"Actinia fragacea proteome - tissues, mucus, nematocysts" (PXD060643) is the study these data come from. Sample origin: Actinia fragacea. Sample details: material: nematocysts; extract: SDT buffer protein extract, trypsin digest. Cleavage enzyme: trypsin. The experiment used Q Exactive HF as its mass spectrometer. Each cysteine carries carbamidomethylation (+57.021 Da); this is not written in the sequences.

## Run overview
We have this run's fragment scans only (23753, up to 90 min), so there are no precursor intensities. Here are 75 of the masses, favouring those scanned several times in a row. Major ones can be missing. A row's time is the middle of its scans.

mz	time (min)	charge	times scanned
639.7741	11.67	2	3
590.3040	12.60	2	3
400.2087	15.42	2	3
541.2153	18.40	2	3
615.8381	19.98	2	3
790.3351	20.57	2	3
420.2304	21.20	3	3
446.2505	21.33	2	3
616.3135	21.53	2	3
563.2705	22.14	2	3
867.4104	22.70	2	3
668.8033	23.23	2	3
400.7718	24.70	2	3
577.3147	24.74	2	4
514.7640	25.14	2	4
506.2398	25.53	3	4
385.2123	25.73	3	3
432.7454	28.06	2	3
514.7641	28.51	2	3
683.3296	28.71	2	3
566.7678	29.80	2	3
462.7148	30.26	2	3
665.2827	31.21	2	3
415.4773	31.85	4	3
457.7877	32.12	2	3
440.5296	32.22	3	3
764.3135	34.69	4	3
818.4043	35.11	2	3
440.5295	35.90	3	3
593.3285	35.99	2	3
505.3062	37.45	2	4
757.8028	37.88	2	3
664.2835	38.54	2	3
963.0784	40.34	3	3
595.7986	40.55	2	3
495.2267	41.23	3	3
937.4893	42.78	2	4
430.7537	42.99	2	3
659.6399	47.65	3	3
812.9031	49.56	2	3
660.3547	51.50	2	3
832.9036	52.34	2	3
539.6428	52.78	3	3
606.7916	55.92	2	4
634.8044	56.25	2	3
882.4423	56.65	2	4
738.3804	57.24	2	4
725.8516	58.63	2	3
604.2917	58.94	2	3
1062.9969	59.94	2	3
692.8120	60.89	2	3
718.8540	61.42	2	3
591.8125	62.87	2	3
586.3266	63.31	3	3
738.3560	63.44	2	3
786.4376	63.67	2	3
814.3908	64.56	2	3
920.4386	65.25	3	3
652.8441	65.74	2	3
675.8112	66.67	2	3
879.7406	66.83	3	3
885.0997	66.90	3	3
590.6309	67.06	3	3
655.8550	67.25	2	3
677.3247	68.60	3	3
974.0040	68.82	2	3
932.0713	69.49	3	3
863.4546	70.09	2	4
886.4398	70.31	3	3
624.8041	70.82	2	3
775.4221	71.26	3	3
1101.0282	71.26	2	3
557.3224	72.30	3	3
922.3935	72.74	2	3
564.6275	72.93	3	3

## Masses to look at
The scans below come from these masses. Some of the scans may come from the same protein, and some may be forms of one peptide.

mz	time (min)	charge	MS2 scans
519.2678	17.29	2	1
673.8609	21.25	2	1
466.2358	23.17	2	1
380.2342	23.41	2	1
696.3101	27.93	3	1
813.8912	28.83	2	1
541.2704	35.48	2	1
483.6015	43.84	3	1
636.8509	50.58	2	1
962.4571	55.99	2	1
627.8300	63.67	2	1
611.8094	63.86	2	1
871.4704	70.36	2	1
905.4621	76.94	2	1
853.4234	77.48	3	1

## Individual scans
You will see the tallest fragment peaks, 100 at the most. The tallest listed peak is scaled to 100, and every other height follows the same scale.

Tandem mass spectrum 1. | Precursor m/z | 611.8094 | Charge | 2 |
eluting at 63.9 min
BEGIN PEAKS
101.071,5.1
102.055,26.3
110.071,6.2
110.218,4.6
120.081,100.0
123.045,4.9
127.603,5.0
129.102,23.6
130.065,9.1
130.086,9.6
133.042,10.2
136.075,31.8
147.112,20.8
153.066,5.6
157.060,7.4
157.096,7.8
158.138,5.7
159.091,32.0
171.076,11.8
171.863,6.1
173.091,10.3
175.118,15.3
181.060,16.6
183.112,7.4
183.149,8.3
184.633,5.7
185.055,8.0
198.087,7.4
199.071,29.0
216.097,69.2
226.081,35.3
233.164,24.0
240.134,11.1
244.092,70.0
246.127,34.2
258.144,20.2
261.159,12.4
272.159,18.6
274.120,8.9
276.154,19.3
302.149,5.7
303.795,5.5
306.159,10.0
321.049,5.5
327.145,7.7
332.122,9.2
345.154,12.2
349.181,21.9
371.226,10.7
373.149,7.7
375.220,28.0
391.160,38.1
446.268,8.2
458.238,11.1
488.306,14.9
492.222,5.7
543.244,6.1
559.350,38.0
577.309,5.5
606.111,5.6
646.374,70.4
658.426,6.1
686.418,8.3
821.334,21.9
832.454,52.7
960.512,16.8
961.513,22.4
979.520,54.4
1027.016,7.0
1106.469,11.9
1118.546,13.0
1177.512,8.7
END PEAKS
Candidate: NEFWSALVEK
Match confidence: firm, 99%
Could also be: -
Fragment assignments:
102.055 immonium E
120.081 immonium F
129.102 y1-H2O
130.086 y1-NH3
147.112 y1
159.091 immonium W
216.097 a2
226.081 b2-H2O
244.092 b2
258.144 y2-H2O
272.159 int. SAL
276.154 y2
327.145 int. WSA-H2O
345.154 int. WSA
371.226 int. SALV
373.149 b3-H2O
375.220 y3
391.160 b3
458.238 int. WSAL
488.306 y4
492.222 int. FWSA
646.374 y6
832.454 y7
961.513 y8-H2O
979.520 y8

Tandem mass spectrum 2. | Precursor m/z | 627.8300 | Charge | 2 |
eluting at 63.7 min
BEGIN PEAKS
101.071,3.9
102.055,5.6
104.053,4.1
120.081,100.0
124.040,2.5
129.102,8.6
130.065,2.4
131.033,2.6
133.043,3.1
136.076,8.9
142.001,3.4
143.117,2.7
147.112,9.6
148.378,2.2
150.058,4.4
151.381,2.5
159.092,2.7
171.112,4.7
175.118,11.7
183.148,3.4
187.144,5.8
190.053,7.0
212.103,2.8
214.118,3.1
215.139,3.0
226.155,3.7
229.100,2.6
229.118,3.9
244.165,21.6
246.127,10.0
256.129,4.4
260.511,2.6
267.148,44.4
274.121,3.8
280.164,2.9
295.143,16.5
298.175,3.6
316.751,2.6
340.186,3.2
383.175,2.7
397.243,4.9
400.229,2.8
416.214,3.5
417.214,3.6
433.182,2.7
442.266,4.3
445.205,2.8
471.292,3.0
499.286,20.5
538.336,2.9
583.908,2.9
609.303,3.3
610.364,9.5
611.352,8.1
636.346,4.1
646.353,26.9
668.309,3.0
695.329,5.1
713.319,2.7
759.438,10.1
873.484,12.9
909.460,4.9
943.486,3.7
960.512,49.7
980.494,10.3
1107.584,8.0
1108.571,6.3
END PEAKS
Candidate: FFSNLFGPTPK
Match confidence: firm, 99%
Could also be: -
Fragment assignments:
120.081 immonium F
129.102 y1-H2O
147.112 y1
226.155 y2-H2O
244.165 y2
256.129 int. GPT
267.148 a2
295.143 b2
442.266 y4
499.286 y5
609.303 b5
646.353 y6
759.438 y7
873.484 y8
943.486 y9-NH3
960.512 y9
1107.584 y10

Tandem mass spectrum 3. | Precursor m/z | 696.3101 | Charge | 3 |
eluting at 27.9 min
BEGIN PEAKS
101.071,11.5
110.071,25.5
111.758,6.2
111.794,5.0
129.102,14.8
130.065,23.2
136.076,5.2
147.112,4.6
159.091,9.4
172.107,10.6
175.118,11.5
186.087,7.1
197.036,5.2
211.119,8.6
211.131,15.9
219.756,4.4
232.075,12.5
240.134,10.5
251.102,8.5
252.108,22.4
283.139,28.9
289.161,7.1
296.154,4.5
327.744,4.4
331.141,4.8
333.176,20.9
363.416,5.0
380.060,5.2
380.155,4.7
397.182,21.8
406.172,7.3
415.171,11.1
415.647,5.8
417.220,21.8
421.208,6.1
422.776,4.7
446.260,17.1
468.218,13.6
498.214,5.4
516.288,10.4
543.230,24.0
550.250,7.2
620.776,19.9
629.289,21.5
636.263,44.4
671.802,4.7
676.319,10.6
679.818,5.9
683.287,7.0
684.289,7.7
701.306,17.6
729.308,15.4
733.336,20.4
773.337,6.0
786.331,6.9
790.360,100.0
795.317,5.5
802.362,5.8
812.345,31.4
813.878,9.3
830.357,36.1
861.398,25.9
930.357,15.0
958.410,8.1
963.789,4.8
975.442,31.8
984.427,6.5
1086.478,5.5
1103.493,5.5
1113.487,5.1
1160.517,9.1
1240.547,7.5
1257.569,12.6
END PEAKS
Candidate: HNYQWTPGQNAGGCVQNR
Match confidence: good, 90%
Could also be: -
Fragment assignments:
101.071 immonium Q
110.071 immonium H
136.076 immonium Y
159.091 immonium W
175.118 y1
186.087 int. GQ
252.108 b2
283.139 int. PGQ
289.161 y2
397.182 int. PGQN
406.172 int. NYQ
415.171 b3
417.220 y3
468.218 int. PGQNA
516.288 y4
543.230 b4
620.776 y12-NH3++
629.289 y12++
676.319 y5
679.818 y13++
729.308 b5
733.336 y6
773.337 y7-NH3
786.331 b14++
790.360 y7
802.362 a6
812.345 b6-H2O
830.357 b6
861.398 y8
958.410 y9-NH3
975.442 y9
984.427 b8
1086.478 y10-NH3
1103.493 y10
1160.517 y11
1240.547 y12-NH3
1257.569 y12

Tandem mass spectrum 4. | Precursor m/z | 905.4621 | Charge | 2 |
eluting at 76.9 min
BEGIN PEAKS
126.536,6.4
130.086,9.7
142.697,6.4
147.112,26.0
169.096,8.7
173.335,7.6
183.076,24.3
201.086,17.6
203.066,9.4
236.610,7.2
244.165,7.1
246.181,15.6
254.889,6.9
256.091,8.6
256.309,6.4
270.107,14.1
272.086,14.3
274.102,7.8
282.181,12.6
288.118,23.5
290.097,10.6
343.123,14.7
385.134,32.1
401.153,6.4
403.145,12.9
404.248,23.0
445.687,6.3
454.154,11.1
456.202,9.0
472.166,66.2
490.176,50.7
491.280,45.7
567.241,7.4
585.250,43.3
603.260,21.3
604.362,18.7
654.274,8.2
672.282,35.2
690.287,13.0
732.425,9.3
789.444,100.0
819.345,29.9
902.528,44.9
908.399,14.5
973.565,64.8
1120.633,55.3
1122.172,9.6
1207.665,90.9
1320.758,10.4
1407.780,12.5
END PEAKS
Candidate: (+42.01)-SASDSLSFALGQISSAVK
Match confidence: firm, 99%
Could also be: -
Fragment assignments:
130.086 y1-NH3
147.112 y1
183.076 b2-H2O
201.086 b2
203.066 int. SD
246.181 y2
256.091 int. ASD-H2O
270.107 b3-H2O
272.086 int. SDS-H2O
274.102 int. ASD
288.118 b3
290.097 int. SDS
385.134 b4-H2O
403.145 b4
404.248 y4
472.166 b5-H2O
490.176 b5
491.280 y5
585.250 b6-H2O
603.260 b6
604.362 y6
672.282 b7-H2O
690.287 b7
732.425 y7
789.444 y8
819.345 b8-H2O
902.528 y9
908.399 b9
973.565 y10
1120.633 y11
1207.665 y12
1320.758 y13
1407.780 y14

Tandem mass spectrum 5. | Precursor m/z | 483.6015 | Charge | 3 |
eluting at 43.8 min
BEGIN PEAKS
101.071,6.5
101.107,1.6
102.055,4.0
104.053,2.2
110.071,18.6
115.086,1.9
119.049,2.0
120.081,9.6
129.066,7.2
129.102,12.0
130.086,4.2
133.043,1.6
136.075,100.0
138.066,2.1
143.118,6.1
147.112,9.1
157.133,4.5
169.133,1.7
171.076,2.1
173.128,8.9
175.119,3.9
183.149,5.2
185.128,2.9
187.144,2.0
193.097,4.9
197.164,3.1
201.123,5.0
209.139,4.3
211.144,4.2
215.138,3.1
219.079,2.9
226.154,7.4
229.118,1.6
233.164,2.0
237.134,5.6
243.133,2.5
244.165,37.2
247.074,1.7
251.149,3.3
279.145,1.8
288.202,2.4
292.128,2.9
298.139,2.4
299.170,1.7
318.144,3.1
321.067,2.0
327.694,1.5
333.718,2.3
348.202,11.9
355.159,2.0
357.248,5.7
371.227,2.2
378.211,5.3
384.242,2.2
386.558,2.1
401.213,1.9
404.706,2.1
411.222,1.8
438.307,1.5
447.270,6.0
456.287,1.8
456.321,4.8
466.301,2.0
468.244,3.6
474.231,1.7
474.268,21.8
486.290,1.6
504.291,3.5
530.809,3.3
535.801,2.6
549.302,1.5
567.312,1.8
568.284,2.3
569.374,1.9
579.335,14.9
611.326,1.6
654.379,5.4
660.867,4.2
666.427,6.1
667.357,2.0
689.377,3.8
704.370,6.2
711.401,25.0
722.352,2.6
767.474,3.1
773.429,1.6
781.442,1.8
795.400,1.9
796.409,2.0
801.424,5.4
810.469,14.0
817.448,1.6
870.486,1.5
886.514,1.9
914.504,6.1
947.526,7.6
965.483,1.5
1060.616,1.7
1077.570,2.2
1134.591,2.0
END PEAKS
Candidate: AGYPLHVGPAELPK
Match confidence: firm, 99%
Could also be: -
Fragment assignments:
101.071 a2
101.107 immonium K
102.055 immonium E
110.071 immonium H
129.066 b2
129.102 y1-H2O
130.086 y1-NH3
136.075 immonium Y
147.112 y1
183.149 int. PL-CO
209.139 int. HV-CO
211.144 int. PL
215.138 int. EL-CO
226.154 y2-H2O
237.134 int. HV
243.133 int. EL
244.165 y2
251.149 int. LH
292.128 b3
298.139 int. PAE
318.144 int. GYP
327.694 y6++
348.202 int. PLH
355.159 int. GPAE
357.248 y3
386.558 y11+++
411.222 int. PAEL
447.270 int. PLHV
474.268 y9++
486.290 y4
504.291 int. PLHVG
530.809 y10++
579.335 y11++
654.379 y6
660.867 y12++
689.377 y13++
711.401 y7
810.469 y8
947.526 y9
1060.616 y10

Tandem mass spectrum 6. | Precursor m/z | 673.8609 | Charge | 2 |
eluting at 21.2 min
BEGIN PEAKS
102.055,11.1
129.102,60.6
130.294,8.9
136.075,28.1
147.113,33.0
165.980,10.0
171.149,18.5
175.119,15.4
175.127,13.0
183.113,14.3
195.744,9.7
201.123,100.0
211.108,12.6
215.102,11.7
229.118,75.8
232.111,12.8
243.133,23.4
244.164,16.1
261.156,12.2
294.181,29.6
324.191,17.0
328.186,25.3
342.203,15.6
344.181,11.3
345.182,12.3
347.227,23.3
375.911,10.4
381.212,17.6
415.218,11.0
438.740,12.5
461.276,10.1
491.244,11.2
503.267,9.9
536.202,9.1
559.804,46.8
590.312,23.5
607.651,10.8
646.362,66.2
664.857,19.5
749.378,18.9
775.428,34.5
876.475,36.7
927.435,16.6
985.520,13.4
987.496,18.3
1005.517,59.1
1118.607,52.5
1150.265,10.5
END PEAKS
Candidate: EVIETGKLDTNK
Match confidence: firm, 99%
Could also be: -
Fragment assignments:
102.055 a1
129.102 y1-H2O
147.113 y1
201.123 a2
211.108 b2-H2O
229.118 b2
243.133 int. IE
261.156 y2
324.191 b3-H2O
342.203 b3
344.181 int. IET
345.182 y3-NH3
438.740 y8++
503.267 y9++
559.804 y10++
590.312 y5
664.857 precursor-H2O++
775.428 y7
876.475 y8
985.520 b9
987.496 y9-H2O
1005.517 y9
1118.607 y10

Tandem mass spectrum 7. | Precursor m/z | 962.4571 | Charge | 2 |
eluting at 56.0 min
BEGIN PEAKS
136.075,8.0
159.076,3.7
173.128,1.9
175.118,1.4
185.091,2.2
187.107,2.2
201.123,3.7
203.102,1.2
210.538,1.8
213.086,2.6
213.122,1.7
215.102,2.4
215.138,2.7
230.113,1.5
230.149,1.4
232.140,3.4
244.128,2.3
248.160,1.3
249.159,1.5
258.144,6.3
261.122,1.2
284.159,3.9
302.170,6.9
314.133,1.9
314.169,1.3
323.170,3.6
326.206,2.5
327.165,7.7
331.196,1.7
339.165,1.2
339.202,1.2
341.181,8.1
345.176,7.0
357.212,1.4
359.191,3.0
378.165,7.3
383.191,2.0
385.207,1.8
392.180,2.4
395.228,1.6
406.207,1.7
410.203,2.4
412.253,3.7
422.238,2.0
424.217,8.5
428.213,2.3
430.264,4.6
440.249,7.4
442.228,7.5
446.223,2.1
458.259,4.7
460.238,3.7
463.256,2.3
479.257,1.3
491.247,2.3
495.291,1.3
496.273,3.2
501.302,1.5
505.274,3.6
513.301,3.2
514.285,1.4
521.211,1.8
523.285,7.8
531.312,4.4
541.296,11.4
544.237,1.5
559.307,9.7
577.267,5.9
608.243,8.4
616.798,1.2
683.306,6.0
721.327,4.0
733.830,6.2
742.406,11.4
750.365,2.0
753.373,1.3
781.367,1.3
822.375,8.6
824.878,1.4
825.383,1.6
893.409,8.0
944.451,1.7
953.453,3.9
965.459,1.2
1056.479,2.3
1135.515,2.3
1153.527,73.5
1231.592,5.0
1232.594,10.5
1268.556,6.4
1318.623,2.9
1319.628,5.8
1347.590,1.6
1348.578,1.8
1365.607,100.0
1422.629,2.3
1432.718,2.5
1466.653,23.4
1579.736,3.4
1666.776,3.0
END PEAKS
Candidate: TGVSLTPDPYATISCEGR
Match confidence: firm, 99%
Could also be: -
Fragment assignments:
136.075 immonium Y
159.076 b2
173.128 int. SL-CO
175.118 y1
185.091 int. PD-CO
187.107 int. VS
201.123 int. SL
213.086 int. PD
215.138 int. LT
230.149 a3
232.140 y2
244.128 int. GVS
258.144 b3
261.122 int. PY
284.159 int. SLT-H2O
302.170 int. SLT
314.133 int. TPD
327.165 b4-H2O
345.176 b4
357.212 int. GVSL
430.264 a5
440.249 b5-H2O
458.259 b5
521.211 y4
531.312 a6
541.296 b6-H2O
544.237 int. PDPYA
559.307 b6
577.267 y10++
608.243 y5
683.306 y12++
721.327 y6
733.830 y13++
753.373 b8-H2O
781.367 y14-H2O++
822.375 y7
824.878 y15-H2O++
825.383 y15-NH3++
893.409 y8
953.453 precursor-H2O++
1056.479 y9
1135.515 y10-H2O
1153.527 y10
1268.556 y11
1347.590 y12-H2O
1348.578 y12-NH3
1365.607 y12
1466.653 y13
1579.736 y14
1666.776 y15

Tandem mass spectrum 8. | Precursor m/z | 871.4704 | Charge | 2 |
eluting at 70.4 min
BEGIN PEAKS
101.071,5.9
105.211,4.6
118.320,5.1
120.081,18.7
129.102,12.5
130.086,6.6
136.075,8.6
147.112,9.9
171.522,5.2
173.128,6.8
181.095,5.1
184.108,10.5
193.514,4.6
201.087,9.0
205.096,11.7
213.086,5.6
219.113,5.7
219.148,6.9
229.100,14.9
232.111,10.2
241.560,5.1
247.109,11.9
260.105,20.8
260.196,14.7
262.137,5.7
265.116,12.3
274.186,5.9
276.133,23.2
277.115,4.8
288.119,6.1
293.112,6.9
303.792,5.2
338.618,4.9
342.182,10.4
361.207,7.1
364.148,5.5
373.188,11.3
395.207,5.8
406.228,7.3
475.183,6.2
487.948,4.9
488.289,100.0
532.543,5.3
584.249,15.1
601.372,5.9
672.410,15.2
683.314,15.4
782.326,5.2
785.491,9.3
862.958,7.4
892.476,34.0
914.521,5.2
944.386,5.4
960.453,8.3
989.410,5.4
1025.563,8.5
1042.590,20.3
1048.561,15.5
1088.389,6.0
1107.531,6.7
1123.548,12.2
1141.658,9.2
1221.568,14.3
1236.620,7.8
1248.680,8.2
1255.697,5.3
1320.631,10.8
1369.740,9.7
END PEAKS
Candidate: QMINNVQEIAIPMIK
Match confidence: firm, 99%
Could also be: -
Fragment assignments:
101.071 a1
129.102 y1-H2O
130.086 y1-NH3
147.112 y1
229.100 int. PM
232.111 a2
260.105 b2
260.196 y2
342.182 int. IPM
373.188 b3
488.289 y4
584.249 b5-NH3
601.372 y5
672.410 y6
683.314 b6-NH3
785.491 y7
862.958 precursor-NH3++
1025.563 y9-NH3
1042.590 y9
1123.548 b10-H2O
1141.658 y10
1236.620 b11-H2O
1255.697 y11
1369.740 y12
Looks chimeric with: GFAFVNFENENIVDK (2+, m/z 871.92): b2 205.096, y2 262.137, b3 276.133, y3 361.207, y8 960.453, y9 1107.531, y10 1221.568, y11 1320.631

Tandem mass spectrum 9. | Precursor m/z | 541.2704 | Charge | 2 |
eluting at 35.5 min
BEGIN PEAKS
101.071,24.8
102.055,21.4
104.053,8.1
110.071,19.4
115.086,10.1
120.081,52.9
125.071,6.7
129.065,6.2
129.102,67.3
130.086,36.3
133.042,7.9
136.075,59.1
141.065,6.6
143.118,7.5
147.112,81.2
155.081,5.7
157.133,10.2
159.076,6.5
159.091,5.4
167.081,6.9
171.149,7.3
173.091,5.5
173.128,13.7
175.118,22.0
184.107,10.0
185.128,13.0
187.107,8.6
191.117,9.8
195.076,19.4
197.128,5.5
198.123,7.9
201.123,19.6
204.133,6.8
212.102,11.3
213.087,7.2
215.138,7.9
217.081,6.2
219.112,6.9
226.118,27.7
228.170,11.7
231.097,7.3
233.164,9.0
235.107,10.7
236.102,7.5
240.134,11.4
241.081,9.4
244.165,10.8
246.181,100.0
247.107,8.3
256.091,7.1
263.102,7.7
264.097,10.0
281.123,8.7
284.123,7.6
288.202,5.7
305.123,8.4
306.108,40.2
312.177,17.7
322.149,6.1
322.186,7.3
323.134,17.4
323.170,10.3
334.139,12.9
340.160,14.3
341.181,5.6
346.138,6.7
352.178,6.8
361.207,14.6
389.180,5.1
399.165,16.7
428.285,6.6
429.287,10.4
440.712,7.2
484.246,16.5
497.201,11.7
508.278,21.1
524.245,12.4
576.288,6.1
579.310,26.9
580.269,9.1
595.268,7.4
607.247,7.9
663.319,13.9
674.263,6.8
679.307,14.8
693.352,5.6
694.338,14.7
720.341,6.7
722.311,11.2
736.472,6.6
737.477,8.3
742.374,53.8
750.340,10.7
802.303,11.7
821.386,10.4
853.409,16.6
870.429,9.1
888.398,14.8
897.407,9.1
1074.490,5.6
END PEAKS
Candidate: NPQYAFDVK
Match confidence: firm, 99%
Could also be: -
Fragment assignments:
101.071 immonium Q
120.081 immonium F
129.102 y1-H2O
130.086 y1-NH3
136.075 immonium Y
147.112 y1
184.107 a2
195.076 b2-NH3
212.102 b2
228.170 y2-H2O
246.181 y2
322.149 b3-H2O
323.134 b3-NH3
334.139 int. AFD
340.160 b3
361.207 y3
389.180 int. PQY
484.246 y8++
497.201 int. YAFD
508.278 y4
579.310 y5
722.311 int. PQYAFD
742.374 y6
853.409 y7-NH3
870.429 y7

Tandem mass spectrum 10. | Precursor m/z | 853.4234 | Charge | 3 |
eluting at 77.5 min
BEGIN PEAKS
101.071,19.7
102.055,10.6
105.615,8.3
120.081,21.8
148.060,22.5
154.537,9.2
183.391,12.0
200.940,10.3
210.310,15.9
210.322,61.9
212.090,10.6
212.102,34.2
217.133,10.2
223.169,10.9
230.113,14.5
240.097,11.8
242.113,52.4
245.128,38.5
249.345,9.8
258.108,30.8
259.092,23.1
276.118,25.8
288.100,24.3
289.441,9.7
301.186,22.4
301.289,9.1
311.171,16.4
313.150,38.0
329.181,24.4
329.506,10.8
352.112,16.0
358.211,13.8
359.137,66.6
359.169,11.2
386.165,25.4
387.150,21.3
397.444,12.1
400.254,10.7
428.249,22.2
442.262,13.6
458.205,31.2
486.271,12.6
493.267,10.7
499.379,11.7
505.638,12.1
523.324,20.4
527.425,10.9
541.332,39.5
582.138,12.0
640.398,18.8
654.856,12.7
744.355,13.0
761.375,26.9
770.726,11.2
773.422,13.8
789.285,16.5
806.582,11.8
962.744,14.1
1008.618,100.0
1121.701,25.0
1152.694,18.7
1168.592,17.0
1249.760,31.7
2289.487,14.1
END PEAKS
Candidate: GTAVVLVCPVDGMEAIANPFIQQE
Match confidence: good, 90%
Could also be: -
Fragment assignments:
101.071 immonium Q
102.055 immonium E
120.081 immonium F
148.060 y1
212.102 b3-H2O
230.113 b3
258.108 y2-H2O
259.092 y2-NH3
276.118 y2
301.186 a4
311.171 b4-H2O
329.181 b4
358.211 int. PFI
359.169 int. NPF
386.165 y3-H2O
387.150 y3-NH3
400.254 a5
428.249 b5
486.271 int. PFIQ
523.324 b6-H2O
541.332 b6
640.398 b7
744.355 y6-NH3
761.375 y6
1168.592 b12

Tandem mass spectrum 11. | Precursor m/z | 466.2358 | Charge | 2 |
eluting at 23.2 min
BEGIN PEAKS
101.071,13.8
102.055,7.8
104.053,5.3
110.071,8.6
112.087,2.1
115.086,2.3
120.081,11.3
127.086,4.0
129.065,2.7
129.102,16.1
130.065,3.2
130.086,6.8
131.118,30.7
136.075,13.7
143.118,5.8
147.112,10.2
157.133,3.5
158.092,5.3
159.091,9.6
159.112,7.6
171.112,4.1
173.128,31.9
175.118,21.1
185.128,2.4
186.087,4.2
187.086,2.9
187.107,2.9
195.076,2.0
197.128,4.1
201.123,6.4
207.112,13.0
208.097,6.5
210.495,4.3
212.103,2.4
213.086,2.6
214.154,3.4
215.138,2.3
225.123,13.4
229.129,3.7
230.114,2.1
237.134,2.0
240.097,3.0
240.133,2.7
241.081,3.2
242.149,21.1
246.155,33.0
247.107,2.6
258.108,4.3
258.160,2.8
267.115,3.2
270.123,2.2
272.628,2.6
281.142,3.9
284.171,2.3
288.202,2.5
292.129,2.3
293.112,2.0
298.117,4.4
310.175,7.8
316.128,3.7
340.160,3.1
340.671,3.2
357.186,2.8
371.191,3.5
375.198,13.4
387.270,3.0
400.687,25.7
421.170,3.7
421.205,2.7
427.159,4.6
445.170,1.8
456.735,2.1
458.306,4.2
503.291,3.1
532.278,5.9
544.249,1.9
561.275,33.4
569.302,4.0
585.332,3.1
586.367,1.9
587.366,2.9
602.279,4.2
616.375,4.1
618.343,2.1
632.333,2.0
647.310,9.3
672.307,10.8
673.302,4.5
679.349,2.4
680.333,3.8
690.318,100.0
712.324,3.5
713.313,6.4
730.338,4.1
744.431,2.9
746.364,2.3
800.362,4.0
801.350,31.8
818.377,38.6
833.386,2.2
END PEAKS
Candidate: IQEWEAR
Match confidence: firm, 99%
Could also be: -
Fragment assignments:
101.071 immonium Q
102.055 immonium E
112.087 immonium R-NH3
158.092 y1-NH3
159.091 immonium W
175.118 y1
214.154 a2
225.123 b2-NH3
229.129 y2-NH3
230.114 int. QE-CO
240.097 int. QE-H2O
242.149 b2
246.155 y2
258.108 int. QE
272.628 y4-NH3++
281.142 y4++
298.117 int. EW-H2O
316.128 int. EW
357.186 y3-H2O
371.191 b3
375.198 y3
400.687 y6-H2O++
427.159 int. EWE-H2O
445.170 int. EWE
544.249 y4-NH3
561.275 y4
672.307 y5-H2O
690.318 y5
800.362 y6-H2O
801.350 y6-NH3
818.377 y6

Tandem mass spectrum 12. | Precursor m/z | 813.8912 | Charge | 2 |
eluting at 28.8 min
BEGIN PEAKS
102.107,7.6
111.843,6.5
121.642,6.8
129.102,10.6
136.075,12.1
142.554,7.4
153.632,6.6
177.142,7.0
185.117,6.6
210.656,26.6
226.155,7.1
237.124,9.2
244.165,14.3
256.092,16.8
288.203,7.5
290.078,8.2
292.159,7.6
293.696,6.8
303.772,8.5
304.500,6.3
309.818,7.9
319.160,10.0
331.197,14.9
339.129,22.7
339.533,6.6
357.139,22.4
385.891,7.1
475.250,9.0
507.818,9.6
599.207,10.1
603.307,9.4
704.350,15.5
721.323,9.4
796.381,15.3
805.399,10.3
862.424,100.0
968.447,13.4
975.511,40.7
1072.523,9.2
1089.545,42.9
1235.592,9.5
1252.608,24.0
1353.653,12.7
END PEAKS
Candidate: DGTTYNLGTTQGSSPK
Match confidence: good, 90%
Could also be: -
Fragment assignments:
129.102 y1-H2O
136.075 immonium Y
226.155 y2-H2O
244.165 y2
256.092 b3-H2O
331.197 y3
357.139 b4-H2O
475.250 y5
603.307 y6
704.350 y7
805.399 y8
862.424 y9
975.511 y10
1072.523 y11-NH3
1089.545 y11
1235.592 y12-NH3
1252.608 y12
1353.653 y13

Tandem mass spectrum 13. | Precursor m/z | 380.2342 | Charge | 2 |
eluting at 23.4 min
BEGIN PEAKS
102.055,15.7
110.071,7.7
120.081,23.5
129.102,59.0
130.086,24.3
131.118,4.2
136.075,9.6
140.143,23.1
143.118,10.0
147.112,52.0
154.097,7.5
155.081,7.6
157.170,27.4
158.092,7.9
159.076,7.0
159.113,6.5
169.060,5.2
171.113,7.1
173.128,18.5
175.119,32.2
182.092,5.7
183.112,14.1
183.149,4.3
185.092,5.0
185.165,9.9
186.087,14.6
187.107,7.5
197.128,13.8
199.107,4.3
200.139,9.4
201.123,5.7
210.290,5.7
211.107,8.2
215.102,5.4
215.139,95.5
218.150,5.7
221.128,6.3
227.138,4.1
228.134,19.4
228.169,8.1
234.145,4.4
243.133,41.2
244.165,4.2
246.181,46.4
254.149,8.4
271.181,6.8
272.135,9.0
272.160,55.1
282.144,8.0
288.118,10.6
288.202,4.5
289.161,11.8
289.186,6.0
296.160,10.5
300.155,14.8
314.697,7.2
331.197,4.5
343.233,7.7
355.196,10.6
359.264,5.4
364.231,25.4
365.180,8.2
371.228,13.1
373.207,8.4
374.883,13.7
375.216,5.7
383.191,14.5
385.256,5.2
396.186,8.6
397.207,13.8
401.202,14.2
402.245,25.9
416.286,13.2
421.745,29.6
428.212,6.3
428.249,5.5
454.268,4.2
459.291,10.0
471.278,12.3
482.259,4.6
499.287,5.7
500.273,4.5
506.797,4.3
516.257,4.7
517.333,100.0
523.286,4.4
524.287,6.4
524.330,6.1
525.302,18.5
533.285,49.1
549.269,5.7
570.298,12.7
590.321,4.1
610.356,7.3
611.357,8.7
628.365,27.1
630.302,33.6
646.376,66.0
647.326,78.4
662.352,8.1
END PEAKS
Candidate: LETGLVK
Match confidence: firm, 99%
Could also be: -
Fragment assignments:
102.055 immonium E
129.102 y1-H2O
130.086 y1-NH3
147.112 y1
215.139 a2
228.169 y2-H2O
243.133 b2
246.181 y2
254.149 int. TGL-H2O
272.160 int. TGL
288.118 int. ETG
359.264 y3
371.228 precursor-H2O++
373.207 a4
383.191 b4-H2O
401.202 b4
416.286 y4
517.333 y5
628.365 y6-H2O
646.376 y6

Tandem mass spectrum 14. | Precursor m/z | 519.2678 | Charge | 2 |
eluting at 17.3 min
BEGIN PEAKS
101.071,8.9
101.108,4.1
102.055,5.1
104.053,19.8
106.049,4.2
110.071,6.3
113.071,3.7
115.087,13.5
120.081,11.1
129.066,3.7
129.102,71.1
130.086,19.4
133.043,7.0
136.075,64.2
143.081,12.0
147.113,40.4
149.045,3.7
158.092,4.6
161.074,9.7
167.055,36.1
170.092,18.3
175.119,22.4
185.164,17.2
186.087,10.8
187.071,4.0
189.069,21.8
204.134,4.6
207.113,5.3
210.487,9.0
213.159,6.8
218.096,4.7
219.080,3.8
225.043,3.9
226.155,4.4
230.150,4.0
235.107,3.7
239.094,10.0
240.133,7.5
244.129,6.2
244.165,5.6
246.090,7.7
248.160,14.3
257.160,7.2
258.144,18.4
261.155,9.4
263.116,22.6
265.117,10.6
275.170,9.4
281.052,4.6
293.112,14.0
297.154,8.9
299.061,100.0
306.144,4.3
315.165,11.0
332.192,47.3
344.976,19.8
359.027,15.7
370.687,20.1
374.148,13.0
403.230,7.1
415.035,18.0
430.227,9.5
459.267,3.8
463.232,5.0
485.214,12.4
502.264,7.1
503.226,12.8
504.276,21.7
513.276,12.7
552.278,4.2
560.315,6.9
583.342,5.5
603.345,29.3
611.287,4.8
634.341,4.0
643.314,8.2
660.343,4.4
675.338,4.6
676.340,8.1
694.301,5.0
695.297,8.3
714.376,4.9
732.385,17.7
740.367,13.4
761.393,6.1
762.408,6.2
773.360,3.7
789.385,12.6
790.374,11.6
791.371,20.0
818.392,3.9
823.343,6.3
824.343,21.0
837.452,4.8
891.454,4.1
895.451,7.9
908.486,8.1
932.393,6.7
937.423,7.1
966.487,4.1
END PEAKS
Candidate: AAYEVTAANK
Match confidence: firm, 99%
Could also be: -
Fragment assignments:
101.108 immonium K
102.055 immonium E
115.087 a2
129.102 y1-H2O
130.086 y1-NH3
136.075 immonium Y
143.081 b2
147.113 y1
244.129 y2-NH3
261.155 y2
306.144 b3
315.165 y3-NH3
332.192 y3
403.230 y4
504.276 y5
603.345 y6
714.376 y7-H2O
732.385 y7
895.451 y8
966.487 y9

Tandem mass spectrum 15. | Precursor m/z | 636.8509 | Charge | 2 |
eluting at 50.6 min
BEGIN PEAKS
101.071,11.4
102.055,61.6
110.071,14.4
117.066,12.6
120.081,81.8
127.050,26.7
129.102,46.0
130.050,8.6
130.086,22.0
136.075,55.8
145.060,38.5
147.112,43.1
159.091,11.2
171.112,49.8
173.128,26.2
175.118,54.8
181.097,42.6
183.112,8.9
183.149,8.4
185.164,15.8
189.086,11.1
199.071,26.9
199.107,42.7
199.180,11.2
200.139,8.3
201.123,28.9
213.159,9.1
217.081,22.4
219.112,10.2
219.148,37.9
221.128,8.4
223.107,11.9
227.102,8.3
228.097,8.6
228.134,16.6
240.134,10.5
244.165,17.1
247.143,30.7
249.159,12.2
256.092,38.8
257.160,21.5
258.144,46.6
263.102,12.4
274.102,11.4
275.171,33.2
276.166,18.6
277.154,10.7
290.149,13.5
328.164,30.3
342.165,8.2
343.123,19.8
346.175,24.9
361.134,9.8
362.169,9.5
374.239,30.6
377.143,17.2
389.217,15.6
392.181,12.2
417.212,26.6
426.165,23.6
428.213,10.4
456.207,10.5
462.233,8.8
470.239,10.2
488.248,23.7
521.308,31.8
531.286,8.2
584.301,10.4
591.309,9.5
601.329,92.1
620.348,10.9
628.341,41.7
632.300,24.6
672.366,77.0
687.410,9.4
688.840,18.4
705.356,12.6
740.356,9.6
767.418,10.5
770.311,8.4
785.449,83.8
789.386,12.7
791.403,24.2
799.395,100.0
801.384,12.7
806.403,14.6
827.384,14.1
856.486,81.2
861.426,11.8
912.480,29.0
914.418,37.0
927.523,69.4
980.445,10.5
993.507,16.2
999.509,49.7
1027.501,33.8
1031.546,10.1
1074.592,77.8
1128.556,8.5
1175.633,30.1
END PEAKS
Candidate: PTFAALAPTVER
Match confidence: firm, 99%
Could also be: -
Fragment assignments:
102.055 immonium E
120.081 immonium F
171.112 a2
175.118 y1
181.097 b2-H2O
199.107 b2
290.149 int. FAA
328.164 b3-H2O
346.175 b3
389.217 a4
417.212 b4
470.239 b5-H2O
488.248 b5
584.301 y5-NH3
601.329 b6
628.341 precursor-NH3++
672.366 b7
785.449 y7
856.486 y8
927.523 y9
1074.592 y10
1175.633 y11

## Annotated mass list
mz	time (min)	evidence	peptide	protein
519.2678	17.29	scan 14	AAYEVTAANK	Syntaxin-binding protein 1-like isoform X1 (A0A6P8IPR0)
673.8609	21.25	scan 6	EVIETGKLDTNK	Uncharacterized protein LOC116306924 isoform X3 (A0A6P8J0F4)
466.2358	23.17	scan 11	IQEWEAR	Tropomyosin-2-like (A0A6P8IIC1)
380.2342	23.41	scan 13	LETGLVK	Calpain-5-like (A0A6P8IIL7)
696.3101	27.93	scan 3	HNYQWTPGQNAGGCVQNR	Calpain-5-like (A0A6P8IIL7)
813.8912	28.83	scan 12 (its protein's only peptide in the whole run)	DGTTYNLGTTQGSSPK	Beta,beta-carotene 9',10'-oxygenase-like (A0A6P8HRU3) (rests on one peptide)
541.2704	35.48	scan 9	NPQYAFDVK	Calpain-5-like (A0A6P8IIL7)
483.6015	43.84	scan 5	AGYPLHVGPAELPK	Anoctamin (A0A6P8IN95)
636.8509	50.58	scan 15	PTFAALAPTVER	Anoctamin (A0A6P8IN95)
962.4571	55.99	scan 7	TGVSLTPDPYATISCEGR	Calpain-5-like (A0A6P8IIL7)
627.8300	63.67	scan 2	FFSNLFGPTPK	C-Jun-amino-terminal kinase-interacting protein 4-like (A0A6P8I4P9)
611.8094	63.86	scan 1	NEFWSALVEK	Calpain-5-like (A0A6P8IIL7)
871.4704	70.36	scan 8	QMINNVQEIAIPMIK	Anoctamin (A0A6P8IN95)
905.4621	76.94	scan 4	(+42.01)-SASDSLSFALGQISSAVK	CCR4-NOT transcription complex subunit 1 (A0A6P8HR61)
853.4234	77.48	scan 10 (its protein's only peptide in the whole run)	GTAVVLVCPVDGMEAIANPFIQQE	U6 snRNA-associated Sm-like protein LSm7 (A0A6P8HMU2) (rests on one peptide)

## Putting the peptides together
- Scans 1, 3, 7, 9 and 13: 5 peptides of Calpain-5-like (LOC116301588, A0A6P8IIL7, Actinia tenebrosa). These scans cover residues 158-167, 246-252, 362-379, 385-393 and 533-550 of its 644 residues.
- Scans 5, 8 and 15: 3 peptides of Anoctamin (LOC116303025, A0A6P8IN95, Actinia tenebrosa). These scans cover residues 239-252, 428-439 and 612-626 of its 870 residues.